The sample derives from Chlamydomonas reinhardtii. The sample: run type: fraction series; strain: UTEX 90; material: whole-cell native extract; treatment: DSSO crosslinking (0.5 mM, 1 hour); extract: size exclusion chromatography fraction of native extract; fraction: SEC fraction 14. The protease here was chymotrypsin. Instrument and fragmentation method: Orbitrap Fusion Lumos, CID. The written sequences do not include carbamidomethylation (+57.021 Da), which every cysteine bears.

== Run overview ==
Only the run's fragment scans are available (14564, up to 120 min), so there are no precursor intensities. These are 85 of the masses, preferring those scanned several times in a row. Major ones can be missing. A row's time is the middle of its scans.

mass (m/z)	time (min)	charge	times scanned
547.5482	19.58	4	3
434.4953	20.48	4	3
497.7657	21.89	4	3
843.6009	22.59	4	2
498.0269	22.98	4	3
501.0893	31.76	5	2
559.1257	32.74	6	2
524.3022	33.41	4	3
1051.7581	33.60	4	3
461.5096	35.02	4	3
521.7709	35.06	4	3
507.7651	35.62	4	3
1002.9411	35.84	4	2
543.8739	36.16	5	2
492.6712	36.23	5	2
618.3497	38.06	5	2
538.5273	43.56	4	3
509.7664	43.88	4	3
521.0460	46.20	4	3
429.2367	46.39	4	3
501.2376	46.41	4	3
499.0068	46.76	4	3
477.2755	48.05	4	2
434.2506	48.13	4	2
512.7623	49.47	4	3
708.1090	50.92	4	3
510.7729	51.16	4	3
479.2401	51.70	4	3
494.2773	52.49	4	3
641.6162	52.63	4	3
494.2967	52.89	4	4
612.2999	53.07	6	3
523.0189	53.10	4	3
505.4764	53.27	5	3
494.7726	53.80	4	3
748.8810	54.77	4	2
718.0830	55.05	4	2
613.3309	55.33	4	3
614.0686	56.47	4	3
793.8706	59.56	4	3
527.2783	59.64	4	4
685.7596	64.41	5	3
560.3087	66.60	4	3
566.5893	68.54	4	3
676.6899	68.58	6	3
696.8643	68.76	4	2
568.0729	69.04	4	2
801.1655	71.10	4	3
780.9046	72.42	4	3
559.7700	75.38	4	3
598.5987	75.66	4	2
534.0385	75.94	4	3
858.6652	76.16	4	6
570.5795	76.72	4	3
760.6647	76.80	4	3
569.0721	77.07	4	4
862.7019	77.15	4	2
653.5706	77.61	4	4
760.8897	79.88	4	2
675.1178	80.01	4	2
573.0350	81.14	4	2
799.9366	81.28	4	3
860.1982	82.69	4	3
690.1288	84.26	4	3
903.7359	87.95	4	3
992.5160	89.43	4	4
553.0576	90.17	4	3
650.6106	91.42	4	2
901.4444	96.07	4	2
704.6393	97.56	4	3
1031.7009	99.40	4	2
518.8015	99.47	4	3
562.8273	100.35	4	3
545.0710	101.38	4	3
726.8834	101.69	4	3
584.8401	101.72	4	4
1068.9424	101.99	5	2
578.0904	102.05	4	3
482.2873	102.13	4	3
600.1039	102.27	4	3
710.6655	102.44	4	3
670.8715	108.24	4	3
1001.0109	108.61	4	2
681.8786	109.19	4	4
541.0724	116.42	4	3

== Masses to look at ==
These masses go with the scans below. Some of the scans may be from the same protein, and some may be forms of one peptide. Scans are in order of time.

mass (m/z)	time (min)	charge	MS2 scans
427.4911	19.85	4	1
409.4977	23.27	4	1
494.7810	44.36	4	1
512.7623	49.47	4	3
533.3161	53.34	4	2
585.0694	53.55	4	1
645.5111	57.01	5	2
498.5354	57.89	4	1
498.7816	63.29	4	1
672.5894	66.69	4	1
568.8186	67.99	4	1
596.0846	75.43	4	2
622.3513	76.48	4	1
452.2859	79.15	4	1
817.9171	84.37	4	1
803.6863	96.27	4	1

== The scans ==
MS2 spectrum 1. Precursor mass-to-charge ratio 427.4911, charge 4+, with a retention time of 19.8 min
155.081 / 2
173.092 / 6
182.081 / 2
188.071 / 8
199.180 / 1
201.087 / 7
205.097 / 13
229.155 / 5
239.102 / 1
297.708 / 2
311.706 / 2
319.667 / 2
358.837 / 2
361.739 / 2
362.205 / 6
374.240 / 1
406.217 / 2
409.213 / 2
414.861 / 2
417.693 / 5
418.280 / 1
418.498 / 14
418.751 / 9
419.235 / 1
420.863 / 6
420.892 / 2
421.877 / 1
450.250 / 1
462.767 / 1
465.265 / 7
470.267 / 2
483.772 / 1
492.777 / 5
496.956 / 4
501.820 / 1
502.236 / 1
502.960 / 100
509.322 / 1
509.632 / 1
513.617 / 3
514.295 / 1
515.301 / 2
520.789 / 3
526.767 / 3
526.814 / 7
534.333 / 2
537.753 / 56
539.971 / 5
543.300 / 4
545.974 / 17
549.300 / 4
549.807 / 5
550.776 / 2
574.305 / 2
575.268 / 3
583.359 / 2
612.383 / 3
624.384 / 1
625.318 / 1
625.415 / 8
Marked peaks:
182.08,y1 +Y
239.10,y2 +G
362.21,y6^2
465.27,y12^3
502.96,y13^3 +L
545.97,y14^3 +E
201.09,b2 +AE
492.78,b9^2
483.77,b9-H2O^2
173.09,a2
Suggested sequence: AELTRVGKEDKLKGY
Assignment confidence: fairly high, 90%

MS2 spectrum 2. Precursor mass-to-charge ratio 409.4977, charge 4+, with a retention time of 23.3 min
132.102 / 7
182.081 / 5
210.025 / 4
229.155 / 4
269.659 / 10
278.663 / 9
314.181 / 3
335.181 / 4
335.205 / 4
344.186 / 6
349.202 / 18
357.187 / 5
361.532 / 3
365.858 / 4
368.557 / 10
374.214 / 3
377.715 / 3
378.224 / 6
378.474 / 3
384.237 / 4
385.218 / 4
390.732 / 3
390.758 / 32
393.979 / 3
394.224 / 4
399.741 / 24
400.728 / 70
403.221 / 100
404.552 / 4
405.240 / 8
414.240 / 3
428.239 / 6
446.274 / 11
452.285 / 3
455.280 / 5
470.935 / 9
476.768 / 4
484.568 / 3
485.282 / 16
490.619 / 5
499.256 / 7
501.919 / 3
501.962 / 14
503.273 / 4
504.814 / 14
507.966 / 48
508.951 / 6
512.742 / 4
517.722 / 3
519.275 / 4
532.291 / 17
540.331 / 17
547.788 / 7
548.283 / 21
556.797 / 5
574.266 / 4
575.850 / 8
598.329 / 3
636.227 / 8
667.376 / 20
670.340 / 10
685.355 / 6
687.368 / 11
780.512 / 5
Marked peaks:
132.10,y1 +L
780.51,y7
390.76,y7^2
455.28,y8^2 +E
504.81,y9^2 +V
540.33,y10^2 +A
575.85,y11^2 +A
384.24,y11^3
357.19,b3 +RAE
485.28,b4 +K
278.66,b5^2 +A
314.18,b6^2 +A
428.24,b8^2 +VE
476.77,b9^2 +P
501.96,b14^3
446.27,y8-H2O^2
269.66,b5-H2O^2
405.24,prec-NH3^4
Suggested sequence: RAEKAAVEPPRLGKL
Assignment confidence: high, 99%

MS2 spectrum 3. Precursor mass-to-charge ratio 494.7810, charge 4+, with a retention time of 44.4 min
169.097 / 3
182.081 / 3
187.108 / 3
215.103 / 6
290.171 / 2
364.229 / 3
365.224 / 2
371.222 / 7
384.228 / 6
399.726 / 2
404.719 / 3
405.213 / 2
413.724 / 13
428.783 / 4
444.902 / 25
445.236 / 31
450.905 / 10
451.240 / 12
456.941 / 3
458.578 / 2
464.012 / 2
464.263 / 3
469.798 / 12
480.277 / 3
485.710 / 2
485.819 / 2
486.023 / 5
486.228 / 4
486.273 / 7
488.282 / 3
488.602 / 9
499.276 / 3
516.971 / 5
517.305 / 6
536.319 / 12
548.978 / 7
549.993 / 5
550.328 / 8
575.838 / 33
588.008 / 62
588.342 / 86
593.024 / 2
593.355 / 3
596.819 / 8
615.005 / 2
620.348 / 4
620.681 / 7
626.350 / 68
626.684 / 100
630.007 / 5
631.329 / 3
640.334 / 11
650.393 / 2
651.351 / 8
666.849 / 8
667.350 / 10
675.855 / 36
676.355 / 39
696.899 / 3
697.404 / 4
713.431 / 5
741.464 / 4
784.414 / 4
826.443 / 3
Marked peaks:
469.80,y8^2
575.84,y10^2 +PD
384.23,y10^3
696.90,y12^2 +IE
516.97,y13^3 +R
549.99,y14^3 +V
588.01,y15^3 +N
626.35,y16^3 +D
215.10,b2 +VD
697.40,b6
826.44,b7 +E
413.72,b7^2
404.72,b7-H2O^2
405.21,b7-NH3^2
187.11,a2
517.31,y13^3 13C
550.33,y14^3 13C
588.34,y15^3 13C
626.68,y16^3 13C
Suggested sequence: VDNVRIEPDGQRPRVIL
Assignment confidence: high, 99%

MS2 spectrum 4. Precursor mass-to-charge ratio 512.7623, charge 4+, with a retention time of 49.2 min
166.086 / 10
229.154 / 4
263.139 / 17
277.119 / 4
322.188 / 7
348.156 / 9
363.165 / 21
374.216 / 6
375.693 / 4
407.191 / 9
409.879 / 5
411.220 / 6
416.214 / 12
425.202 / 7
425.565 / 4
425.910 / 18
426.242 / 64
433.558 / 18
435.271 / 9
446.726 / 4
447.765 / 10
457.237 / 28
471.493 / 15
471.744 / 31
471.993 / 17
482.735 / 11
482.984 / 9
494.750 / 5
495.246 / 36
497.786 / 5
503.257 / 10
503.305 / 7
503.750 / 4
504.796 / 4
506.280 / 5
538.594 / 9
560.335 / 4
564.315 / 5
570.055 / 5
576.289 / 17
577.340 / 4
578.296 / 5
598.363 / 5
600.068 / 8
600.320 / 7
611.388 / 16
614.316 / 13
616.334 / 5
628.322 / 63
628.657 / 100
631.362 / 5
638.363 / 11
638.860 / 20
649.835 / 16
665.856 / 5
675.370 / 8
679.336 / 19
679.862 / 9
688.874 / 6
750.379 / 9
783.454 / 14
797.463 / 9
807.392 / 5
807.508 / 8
Marked peaks:
166.09,y1 +F
322.19,y2 +R
435.27,y3 +I
564.32,y4 +E
679.34,y5 +D
750.38,y6 +A
375.69,y6^2
446.73,y8^2 +AA
494.75,b10^2
614.32,b13^2 +PAA
409.88,b13^3
649.84,b14^2 +A
433.56,b14^3
457.24,b15^3 +A
807.39,b17^2 +DE
538.59,b17^3
576.29,b18^3 +I
628.32,b19^3 +R
628.66,b19^3 13C
Suggested sequence: ARHPGVDPSAPAAAADEIRF
Assignment confidence: fairly high, 90%

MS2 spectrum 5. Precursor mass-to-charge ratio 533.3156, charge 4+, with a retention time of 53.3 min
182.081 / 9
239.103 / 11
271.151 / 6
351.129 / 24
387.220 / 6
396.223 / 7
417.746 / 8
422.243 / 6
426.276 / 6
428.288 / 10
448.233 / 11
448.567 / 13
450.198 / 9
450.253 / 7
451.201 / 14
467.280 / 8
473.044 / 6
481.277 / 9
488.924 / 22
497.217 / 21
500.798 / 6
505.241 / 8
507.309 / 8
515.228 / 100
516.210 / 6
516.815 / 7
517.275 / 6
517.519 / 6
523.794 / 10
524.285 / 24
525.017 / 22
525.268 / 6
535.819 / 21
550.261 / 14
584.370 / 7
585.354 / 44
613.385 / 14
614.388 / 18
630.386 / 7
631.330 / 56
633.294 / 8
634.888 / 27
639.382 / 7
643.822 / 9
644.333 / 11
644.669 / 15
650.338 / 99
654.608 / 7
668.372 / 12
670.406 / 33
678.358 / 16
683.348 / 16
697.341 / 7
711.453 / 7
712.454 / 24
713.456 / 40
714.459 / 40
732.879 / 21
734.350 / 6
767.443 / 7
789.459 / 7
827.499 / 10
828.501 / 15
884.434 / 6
Marked peaks:
507.31,y9^2
535.82,y10^2 +G
585.35,y11^2 +V
634.89,y12^2 +V
670.41,y13^2 +A
584.37,y17^3
550.26,b5
678.36,b6 +K
396.22,b7^2 +I
481.28,b9^2 +AV
614.39,y6-H2O
387.22,b7-H2O^2
Suggested sequence: (ac)-AEHGLKIAVVGPQRTGKTLL
Assignment confidence: fairly high, 90%

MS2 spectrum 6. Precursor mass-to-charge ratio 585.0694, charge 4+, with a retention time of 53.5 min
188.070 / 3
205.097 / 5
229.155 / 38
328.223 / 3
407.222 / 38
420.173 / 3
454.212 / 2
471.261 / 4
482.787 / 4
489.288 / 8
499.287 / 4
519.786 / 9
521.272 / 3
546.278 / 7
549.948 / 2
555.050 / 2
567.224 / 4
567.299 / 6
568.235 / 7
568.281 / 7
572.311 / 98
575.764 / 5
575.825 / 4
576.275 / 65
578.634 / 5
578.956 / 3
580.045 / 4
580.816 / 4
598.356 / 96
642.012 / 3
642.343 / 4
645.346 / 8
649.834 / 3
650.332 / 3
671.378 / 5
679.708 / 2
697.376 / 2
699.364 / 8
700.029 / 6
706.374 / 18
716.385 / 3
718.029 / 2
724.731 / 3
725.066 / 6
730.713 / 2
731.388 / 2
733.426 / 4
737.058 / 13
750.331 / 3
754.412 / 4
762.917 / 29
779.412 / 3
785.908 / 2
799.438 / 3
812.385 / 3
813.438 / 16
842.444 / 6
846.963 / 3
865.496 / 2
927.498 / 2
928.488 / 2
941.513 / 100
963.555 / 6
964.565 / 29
Marked peaks:
546.28,y4
645.35,y5 +V
716.39,y6 +A
813.44,y7 +P
407.22,y7^2
642.34,y11^2
642.01,y18^3
699.36,y20^3 +GD
737.06,y21^3 +L
754.41,b8
649.83,b13^2
706.37,b14^2 +L
762.92,b15^2 +L
846.96,b17^2 +PA
724.73,b21^3
697.38,b14-H2O^2
580.82,prec-NH3^4
650.33,b13^2 13C
725.07,b21^3 13C
Suggested sequence: KLGDAPATATKEDLLPAVSRHF
Assignment confidence: high, 99%

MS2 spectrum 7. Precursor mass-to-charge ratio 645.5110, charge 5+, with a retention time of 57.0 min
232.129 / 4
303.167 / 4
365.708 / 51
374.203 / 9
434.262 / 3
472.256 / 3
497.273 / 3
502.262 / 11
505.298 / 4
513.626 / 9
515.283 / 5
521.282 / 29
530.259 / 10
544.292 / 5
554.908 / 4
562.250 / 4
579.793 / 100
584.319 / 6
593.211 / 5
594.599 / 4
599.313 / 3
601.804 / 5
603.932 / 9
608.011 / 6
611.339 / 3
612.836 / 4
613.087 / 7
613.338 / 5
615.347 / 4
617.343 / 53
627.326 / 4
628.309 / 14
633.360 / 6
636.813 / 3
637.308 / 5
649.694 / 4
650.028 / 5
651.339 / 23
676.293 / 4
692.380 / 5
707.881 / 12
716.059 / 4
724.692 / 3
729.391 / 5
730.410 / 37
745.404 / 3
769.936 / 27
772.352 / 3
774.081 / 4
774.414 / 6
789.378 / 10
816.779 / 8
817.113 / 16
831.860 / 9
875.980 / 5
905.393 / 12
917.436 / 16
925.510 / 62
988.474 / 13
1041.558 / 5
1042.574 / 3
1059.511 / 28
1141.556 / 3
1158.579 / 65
Marked peaks:
544.29,y10^2
601.80,y11^2 +D
651.34,y12^2 +V
707.88,y13^2 +I
472.26,y13^3
521.28,y14^3 +F
831.86,b15^2
554.91,b15^3
905.39,b16^2 +F
603.93,b16^3
Suggested sequence: SAHARDEHTLDEANDFIVDPAARAANRNF
Assignment confidence: low, 60%
Other contenders: none of these (low, 40%)
Likely co-fragmented peptide: IDIRAIREKEASGVPDVPGAASSKL, charge 4, m/z 645.61; its peaks: y4 434.26, y5 505.30, y7 633.36, y8 730.41, y11 1041.56

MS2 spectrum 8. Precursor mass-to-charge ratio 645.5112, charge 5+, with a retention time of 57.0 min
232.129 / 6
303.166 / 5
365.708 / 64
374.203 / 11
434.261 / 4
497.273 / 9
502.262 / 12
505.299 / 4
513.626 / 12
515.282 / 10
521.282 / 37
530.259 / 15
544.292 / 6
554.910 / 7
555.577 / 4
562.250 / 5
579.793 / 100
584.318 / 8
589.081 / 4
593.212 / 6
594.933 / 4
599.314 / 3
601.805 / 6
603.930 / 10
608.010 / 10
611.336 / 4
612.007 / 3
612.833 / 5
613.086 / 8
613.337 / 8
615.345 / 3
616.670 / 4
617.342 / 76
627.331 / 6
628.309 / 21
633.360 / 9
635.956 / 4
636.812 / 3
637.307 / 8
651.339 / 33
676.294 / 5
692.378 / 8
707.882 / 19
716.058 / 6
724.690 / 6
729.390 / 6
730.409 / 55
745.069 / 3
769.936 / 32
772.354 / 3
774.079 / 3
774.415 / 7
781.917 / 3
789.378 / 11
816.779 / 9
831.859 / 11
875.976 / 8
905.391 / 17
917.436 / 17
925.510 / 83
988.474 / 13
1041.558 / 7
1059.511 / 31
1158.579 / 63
Marked peaks:
544.29,y10^2
601.81,y11^2 +D
651.34,y12^2 +V
707.88,y13^2 +I
521.28,y14^3 +F
831.86,b15^2
554.91,b15^3
905.39,b16^2 +F
603.93,b16^3
Suggested sequence: SAHARDEHTLDEANDFIVDPAARAANRNF
Assignment confidence: low, 60%
Other contenders: none of these (low, 40%)
Likely co-fragmented peptide: IDIRAIREKEASGVPDVPGAASSKL, charge 4, m/z 645.61; its peaks: y4 434.26, y5 505.30, y7 633.36, y8 730.41, y11 1041.56

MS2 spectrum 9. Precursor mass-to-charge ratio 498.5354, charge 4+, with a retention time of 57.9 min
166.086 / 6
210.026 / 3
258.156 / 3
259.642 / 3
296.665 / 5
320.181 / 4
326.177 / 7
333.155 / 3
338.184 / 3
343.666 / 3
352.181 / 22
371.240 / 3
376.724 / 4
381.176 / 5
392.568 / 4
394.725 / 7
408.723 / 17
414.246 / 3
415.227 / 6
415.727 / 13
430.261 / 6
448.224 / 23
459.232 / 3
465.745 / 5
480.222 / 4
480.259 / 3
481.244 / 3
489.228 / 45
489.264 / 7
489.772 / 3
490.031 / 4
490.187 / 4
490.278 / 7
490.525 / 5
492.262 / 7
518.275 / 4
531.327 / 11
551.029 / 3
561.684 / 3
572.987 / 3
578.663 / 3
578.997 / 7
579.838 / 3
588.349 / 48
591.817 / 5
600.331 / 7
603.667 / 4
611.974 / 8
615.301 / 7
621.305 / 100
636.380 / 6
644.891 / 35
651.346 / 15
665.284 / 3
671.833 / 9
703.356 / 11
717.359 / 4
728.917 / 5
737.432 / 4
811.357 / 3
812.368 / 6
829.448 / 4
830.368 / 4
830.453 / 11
Marked peaks:
166.09,y1 +F
531.33,y10^2
588.35,y11^2 +N
392.57,y11^3
644.89,y12^2 +I
430.26,y12^3
737.43,y14^2 +GQ
578.66,y16^3 +IM(ox)
258.16,b2 +TR
371.24,b3 +I
518.28,b4 +M(ox)
259.64,b4^2
703.36,b6 +GQ
352.18,b6^2
408.72,b7^2 +I
465.75,b8^2 +N
579.84,y11-NH3^2
636.38,y12-NH3^2
728.92,y14-NH3^2
343.67,b6-NH3^2
490.28,a4
Suggested sequence: TRIM(ox)GQINGAGLIKRSLF
Assignment confidence: fairly high, 90%

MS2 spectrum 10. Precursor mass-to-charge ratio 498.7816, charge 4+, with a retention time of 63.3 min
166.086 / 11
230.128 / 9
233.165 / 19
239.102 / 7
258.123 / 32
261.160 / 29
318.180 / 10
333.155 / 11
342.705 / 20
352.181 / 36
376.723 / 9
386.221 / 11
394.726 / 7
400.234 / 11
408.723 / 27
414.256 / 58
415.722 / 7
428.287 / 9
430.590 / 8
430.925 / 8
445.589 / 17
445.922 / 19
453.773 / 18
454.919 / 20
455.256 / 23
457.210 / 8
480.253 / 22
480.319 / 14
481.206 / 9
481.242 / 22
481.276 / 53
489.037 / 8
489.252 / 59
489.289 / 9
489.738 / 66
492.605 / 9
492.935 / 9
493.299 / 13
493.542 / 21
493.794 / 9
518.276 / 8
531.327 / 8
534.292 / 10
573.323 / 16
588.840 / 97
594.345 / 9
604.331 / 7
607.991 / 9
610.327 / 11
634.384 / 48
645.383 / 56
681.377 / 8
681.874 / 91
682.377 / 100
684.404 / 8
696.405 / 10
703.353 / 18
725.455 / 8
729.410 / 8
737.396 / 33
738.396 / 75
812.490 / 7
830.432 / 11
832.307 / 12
Compared with scan 9, this peptide measures about 0.98 Da heavier. Shared peaks include that scan's b4, b6, b6^2, b7^2, y1 and y10^2. Moved by the same mass, divided by the ion's charge: that scan's y11^2 to 588.84, y12^2 to 645.38, y12^3 to 430.59.
Marked peaks:
166.09,y1 +F
531.33,y10^2
588.84,y11^2 +N(deam)
645.38,y12^2 +I
430.59,y12^3
518.28,b4
703.35,b6 +GQ
352.18,b6^2
408.72,b7^2 +I
261.16,y2-H2O
729.41,y14-NH3^2
430.93,y12^3 13C
Suggested sequence: TRIM(ox)GQIN(deam)GAGLIKRSLF
Assignment confidence: fairly high, 85%
Other contenders: none of these (very low, 15%)

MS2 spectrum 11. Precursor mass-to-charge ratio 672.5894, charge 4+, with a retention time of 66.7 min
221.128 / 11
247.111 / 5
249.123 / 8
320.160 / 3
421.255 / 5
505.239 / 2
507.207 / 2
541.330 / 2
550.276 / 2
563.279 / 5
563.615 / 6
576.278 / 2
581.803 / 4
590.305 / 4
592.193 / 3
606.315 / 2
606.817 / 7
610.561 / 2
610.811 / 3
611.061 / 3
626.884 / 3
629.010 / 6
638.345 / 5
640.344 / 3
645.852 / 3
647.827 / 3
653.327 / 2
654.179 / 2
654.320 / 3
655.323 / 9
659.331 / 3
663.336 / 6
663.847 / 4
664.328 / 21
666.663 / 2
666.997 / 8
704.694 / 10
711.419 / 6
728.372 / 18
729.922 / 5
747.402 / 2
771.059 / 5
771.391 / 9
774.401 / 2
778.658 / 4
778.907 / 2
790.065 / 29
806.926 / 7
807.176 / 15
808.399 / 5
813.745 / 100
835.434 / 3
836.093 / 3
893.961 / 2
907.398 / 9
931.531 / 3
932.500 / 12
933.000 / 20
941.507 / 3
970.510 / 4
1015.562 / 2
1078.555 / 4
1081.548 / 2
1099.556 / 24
Marked peaks:
563.28,y14^3
667.00,y17^3 +PVD
704.69,y18^3 +L
728.37,y19^3 +A
771.06,y20^3 +Q
790.07,y21^3 +G
813.75,y22^3 +A
610.56,y22^4
249.12,b2 +TF
320.16,b3 +A
505.24,b5 +GQ
576.28,b6 +A
221.13,a2
247.11,internal-M(ox)V
563.62,y14^3 13C
610.81,y22^4 13C
611.06,y22^4 13C2
771.39,y20^3 13C
Suggested sequence: TFAGQALPVDLRERGM(ox)VDAEGRPW
Assignment confidence: fairly high, 90%

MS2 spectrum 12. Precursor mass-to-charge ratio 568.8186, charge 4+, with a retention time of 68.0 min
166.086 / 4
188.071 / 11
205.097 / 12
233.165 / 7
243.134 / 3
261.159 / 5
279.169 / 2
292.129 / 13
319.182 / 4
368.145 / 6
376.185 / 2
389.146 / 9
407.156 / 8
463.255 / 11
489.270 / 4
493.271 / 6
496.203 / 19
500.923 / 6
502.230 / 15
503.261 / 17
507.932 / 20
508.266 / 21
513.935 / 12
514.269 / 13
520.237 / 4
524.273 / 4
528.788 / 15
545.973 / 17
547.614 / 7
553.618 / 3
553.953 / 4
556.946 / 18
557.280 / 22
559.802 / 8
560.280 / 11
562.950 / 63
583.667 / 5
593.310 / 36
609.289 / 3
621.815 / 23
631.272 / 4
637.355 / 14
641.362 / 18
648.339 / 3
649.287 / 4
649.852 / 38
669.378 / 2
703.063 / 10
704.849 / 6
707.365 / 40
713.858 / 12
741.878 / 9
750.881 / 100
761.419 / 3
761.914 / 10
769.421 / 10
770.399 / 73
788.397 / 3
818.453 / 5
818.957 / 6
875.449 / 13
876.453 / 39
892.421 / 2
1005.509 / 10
Marked peaks:
166.09,y1 +F
524.27,y4 +EKT
637.36,y5 +I
319.18,y5^2
669.38,b12^2
489.27,b14^3 +AG
761.91,b15^2 +G
818.45,b16^2 +I
545.97,b16^3
583.67,b17^3 +I
703.06,b20^3 +EKT
818.96,b16^2 13C
Suggested sequence: NINRNARASLINAGGIIEKTF
Assignment confidence: fairly high, 90%

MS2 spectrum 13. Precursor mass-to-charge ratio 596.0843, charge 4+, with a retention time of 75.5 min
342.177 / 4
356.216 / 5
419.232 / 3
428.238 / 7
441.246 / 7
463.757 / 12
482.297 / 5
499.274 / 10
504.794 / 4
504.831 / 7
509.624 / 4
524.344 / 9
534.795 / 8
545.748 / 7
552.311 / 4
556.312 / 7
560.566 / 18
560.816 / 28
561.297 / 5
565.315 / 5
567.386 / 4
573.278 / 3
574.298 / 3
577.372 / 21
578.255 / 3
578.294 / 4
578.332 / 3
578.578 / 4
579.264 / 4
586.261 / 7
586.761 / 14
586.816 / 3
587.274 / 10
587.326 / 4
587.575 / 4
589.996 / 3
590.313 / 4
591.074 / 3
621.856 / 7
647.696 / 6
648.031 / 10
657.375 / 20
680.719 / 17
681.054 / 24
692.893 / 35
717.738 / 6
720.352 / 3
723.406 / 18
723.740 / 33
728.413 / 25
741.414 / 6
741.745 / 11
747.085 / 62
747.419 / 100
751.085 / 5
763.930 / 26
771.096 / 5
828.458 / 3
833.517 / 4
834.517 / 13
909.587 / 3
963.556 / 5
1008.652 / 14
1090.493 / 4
Marked peaks:
565.32,y10^2
621.86,y11^2 +L
657.38,y12^2 +A
692.89,y13^2 +A
728.41,y14^2 +A
763.93,y15^2 +A
509.62,y15^3
552.31,y16^3 +Q
647.70,y19^3 +KAS
680.72,y20^3 +V
723.41,y21^3 +Q
747.09,y22^3 +A
560.57,y22^4
342.18,b4
441.25,b5 +V
428.24,b9^2
463.76,b10^2 +A
499.27,b11^2 +A
534.80,b12^2 +A
556.31,y10-H2O^2
419.23,b9-H2O^2
560.82,y22^4 13C
648.03,y19^3 13C
681.05,y20^3 13C
723.74,y21^3 13C
747.42,y22^3 13C
Suggested sequence: AAAQVKASQAAAALLDADKRVAEL
Assignment confidence: fairly high, 90%

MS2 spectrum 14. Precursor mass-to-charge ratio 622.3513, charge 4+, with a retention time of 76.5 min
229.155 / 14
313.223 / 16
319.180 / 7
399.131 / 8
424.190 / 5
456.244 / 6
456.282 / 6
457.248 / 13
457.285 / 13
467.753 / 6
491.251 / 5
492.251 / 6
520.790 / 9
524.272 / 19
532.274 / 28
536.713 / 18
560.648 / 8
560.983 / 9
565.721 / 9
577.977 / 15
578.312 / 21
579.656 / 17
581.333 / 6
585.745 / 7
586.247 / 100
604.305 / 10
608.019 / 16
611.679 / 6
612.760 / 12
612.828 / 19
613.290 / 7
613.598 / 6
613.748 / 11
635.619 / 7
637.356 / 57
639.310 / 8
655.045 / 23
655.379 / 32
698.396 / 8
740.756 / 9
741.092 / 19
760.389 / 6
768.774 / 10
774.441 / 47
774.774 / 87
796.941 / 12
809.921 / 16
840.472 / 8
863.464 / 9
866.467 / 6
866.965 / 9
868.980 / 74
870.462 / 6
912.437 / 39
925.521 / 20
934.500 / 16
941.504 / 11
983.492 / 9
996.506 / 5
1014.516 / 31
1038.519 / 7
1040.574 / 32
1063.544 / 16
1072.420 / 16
Relative to scan 12, this peptide measures about 214.13 Da heavier. Recurring here: that scan's y4, y5 and y5^2. Moved by the same mass, divided by the ion's charge: scan 12's b14^3 to 560.65 (b16^3 here), b15^2 to 868.98 (b17^2 here), b16^2 to 925.52 (b18^2 here), b17^3 to 655.05 (b19^3 here), b20^3 to 774.44 (b22^3 here).
Marked peaks:
524.27,y4
637.36,y5 +I
319.18,y5^2
840.47,b16^2
560.65,b16^3
868.98,b17^2 +G
579.66,b17^3
925.52,b18^2 +I
655.05,b19^3 +I
740.76,b21^3 +EK
774.44,b22^3 +T
560.98,b16^3 13C
655.38,b19^3 13C
741.09,b21^3 13C
774.77,b22^3 13C
Suggested sequence: TLNINRNARASLINAGGIIEKTF
Assignment confidence: fairly high, 90%

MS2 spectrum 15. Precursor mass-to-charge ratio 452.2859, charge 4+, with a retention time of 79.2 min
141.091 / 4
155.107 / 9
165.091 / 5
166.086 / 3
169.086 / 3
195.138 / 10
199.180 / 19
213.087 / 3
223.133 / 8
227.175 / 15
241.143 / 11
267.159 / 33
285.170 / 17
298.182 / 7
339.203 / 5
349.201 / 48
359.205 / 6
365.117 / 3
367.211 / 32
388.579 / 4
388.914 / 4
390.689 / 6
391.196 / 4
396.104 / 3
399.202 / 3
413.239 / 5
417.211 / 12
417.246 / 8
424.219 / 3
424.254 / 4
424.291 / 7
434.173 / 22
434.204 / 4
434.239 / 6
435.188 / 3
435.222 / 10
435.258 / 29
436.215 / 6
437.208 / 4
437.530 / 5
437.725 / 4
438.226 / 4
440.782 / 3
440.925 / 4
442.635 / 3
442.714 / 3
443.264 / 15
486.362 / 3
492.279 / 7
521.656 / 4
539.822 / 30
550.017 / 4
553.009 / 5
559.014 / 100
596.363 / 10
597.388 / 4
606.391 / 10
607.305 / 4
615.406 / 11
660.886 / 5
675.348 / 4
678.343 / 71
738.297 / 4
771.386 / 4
Marked peaks:
486.36,y4
615.41,y5 +E
606.39,y11^2
298.18,b5^2
539.82,b10^2
596.36,b11^2 +I
660.89,b12^2 +E
440.93,b12^3
559.01,b15^3 +KLL
227.18,y2-H2O
339.20,internal-PQI
Suggested sequence: KPQIQNLKGAIEKLLI
Assignment confidence: fairly high, 90%

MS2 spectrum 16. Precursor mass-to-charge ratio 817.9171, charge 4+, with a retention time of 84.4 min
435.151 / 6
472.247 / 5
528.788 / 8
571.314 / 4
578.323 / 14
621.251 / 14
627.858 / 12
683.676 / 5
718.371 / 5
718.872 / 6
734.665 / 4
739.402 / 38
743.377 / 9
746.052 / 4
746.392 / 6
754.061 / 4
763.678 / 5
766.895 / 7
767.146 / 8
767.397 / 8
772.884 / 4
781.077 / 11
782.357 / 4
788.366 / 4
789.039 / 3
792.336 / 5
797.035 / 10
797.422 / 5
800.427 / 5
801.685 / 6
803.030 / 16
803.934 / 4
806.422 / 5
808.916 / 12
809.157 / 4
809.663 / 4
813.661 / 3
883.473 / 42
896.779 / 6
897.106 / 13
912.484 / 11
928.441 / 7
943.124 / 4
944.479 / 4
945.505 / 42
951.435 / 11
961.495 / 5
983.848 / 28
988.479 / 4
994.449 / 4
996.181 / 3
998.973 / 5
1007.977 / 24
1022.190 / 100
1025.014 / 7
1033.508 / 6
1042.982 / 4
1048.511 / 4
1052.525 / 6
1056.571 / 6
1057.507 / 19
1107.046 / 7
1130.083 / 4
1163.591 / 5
Marked peaks:
435.15,y3 +DDW
621.25,y5 +SV
928.44,y8 +PPI
951.44,y16^2
1007.98,y17^2 +I
1057.51,y18^2 +V
1107.05,y19^2 +V
1163.59,y20^2 +I
961.50,y25^3
1052.53,y28^3 +GDT
472.25,b9^2
1056.57,b10 +I
528.79,b10^2
578.32,b11^2 +V
627.86,b12^2 +V
781.08,b21^3
883.47,b24^3 +PPI
912.48,b25^3 +S
945.51,b26^3 +V
983.85,b27^3 +D
1022.19,b28^3 +D
998.97,y17-H2O^2
1048.51,y18-H2O^2
797.42,b8-NH3
813.66,prec-NH3^4
Suggested sequence: LGDTGTRLEIVVIDQDTDRRSPPISVDDW
Assignment confidence: high, 99%

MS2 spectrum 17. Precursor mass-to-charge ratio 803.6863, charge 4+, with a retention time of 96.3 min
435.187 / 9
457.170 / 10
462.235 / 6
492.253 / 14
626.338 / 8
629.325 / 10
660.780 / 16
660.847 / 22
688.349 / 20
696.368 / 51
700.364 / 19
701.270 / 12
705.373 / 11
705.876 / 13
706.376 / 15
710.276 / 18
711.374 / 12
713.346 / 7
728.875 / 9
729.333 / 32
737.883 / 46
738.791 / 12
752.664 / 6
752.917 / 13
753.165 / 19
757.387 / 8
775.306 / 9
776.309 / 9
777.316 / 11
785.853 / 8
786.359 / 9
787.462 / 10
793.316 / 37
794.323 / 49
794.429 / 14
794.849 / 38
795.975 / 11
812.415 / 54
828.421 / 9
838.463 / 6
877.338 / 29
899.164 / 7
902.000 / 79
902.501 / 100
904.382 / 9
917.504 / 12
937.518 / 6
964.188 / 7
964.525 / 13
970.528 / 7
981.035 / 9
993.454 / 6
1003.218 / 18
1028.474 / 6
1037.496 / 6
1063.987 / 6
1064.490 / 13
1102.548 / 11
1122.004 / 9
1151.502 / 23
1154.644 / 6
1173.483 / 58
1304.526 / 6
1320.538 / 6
Marked peaks:
462.24,y4
902.00,y18^2
937.52,y19^2 +A
981.04,y20^2 +S
629.33,b8
700.36,b9 +A
757.39,b10 +G
828.42,b11 +A
902.50,y18^2 13C
Suggested sequence: AATAAATAAGAPAAAISAPPQPGAPSLIGRLGSAVW
Assignment confidence: low, 60%
Other contenders: none of these (low, 40%)

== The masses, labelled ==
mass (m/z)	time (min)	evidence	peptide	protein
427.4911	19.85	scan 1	AELTRVGKEDKLKGY	Long-chain-fatty-acid--CoA ligase (A0A2K3CZB0)
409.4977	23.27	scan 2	RAEKAAVEPPRLGKL	Ribosome biogenesis protein NOP53 (A0A2K3DL40)
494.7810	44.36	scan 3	VDNVRIEPDGQRPRVIL	VPS10 domain-containing protein (A0A2K3CTL8)
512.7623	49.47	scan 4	ARHPGVDPSAPAAAADEIRF	VPS10 domain-containing protein (A0A2K3CTL8)
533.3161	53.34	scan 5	(ac)-AEHGLKIAVVGPQRTGKTLL	FAP9
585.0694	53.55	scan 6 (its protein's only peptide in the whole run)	KLGDAPATATKEDLLPAVSRHF	Histone deacetylase complex subunit SAP30 Sin3 binding domain-containing protein (A8HNG7) (rests on one peptide)
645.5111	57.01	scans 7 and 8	SAHARDEHTLDEANDFIVDPAARAANRNF (uncertain)	Lipoxygenase (A0A2K3D2I6), if the peptide is right
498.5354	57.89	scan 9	TRIM(ox)GQINGAGLIKRSLF	Long-chain-fatty-acid--CoA ligase (A0A2K3CZB0)
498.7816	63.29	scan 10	TRIM(ox)GQIN(deam)GAGLIKRSLF	Long-chain-fatty-acid--CoA ligase (A0A2K3CZB0)
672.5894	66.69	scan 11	TFAGQALPVDLRERGM(ox)VDAEGRPW	Lipoxygenase (A0A2K3D2I6)
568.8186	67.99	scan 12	NINRNARASLINAGGIIEKTF	Lipoxygenase (A0A2K3D2I6)
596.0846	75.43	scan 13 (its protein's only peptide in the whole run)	AAAQVKASQAAAALLDADKRVAEL	NAD(P)-binding domain-containing protein (A0A2K3DN68) (rests on one peptide)
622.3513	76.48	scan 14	TLNINRNARASLINAGGIIEKTF	Lipoxygenase (A0A2K3D2I6)
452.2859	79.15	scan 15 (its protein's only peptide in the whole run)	KPQIQNLKGAIEKLLI	Ribosomal protein eL8/eL30/eS12/Gadd45 domain-containing protein (A0A2K3DLU5) (rests on one peptide)
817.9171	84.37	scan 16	LGDTGTRLEIVVIDQDTDRRSPPISVDDW	Lipoxygenase (A0A2K3D2I6)
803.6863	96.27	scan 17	AATAAATAAGAPAAAISAPPQPGAPSLIGRLGSAVW (uncertain)	Lipoxygenase (A0A2K3D2I6), if the peptide is right

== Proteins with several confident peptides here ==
- Scans 1, 9 and 10: 2 peptides of Long-chain-fatty-acid--CoA ligase (CHLRE_13g566650v5, A0A2K3CZB0). These scans cover residues 332-349 and 616-630 of its 686 residues.
- Scans 3 and 4: 2 peptides of VPS10 domain-containing protein (CHLRE_16g662250v5, A0A2K3CTL8). These scans cover residues 583-602 and 621-637 of its 877 residues.
- Scans 11, 12, 14 and 16: 4 peptides of Lipoxygenase (CHLRE_12g512300v5, A0A2K3D2I6). These scans cover residues 101-129, 780-802 and 821-844 of its 1095 residues. Scans 7, 8 and 17 may belong here too.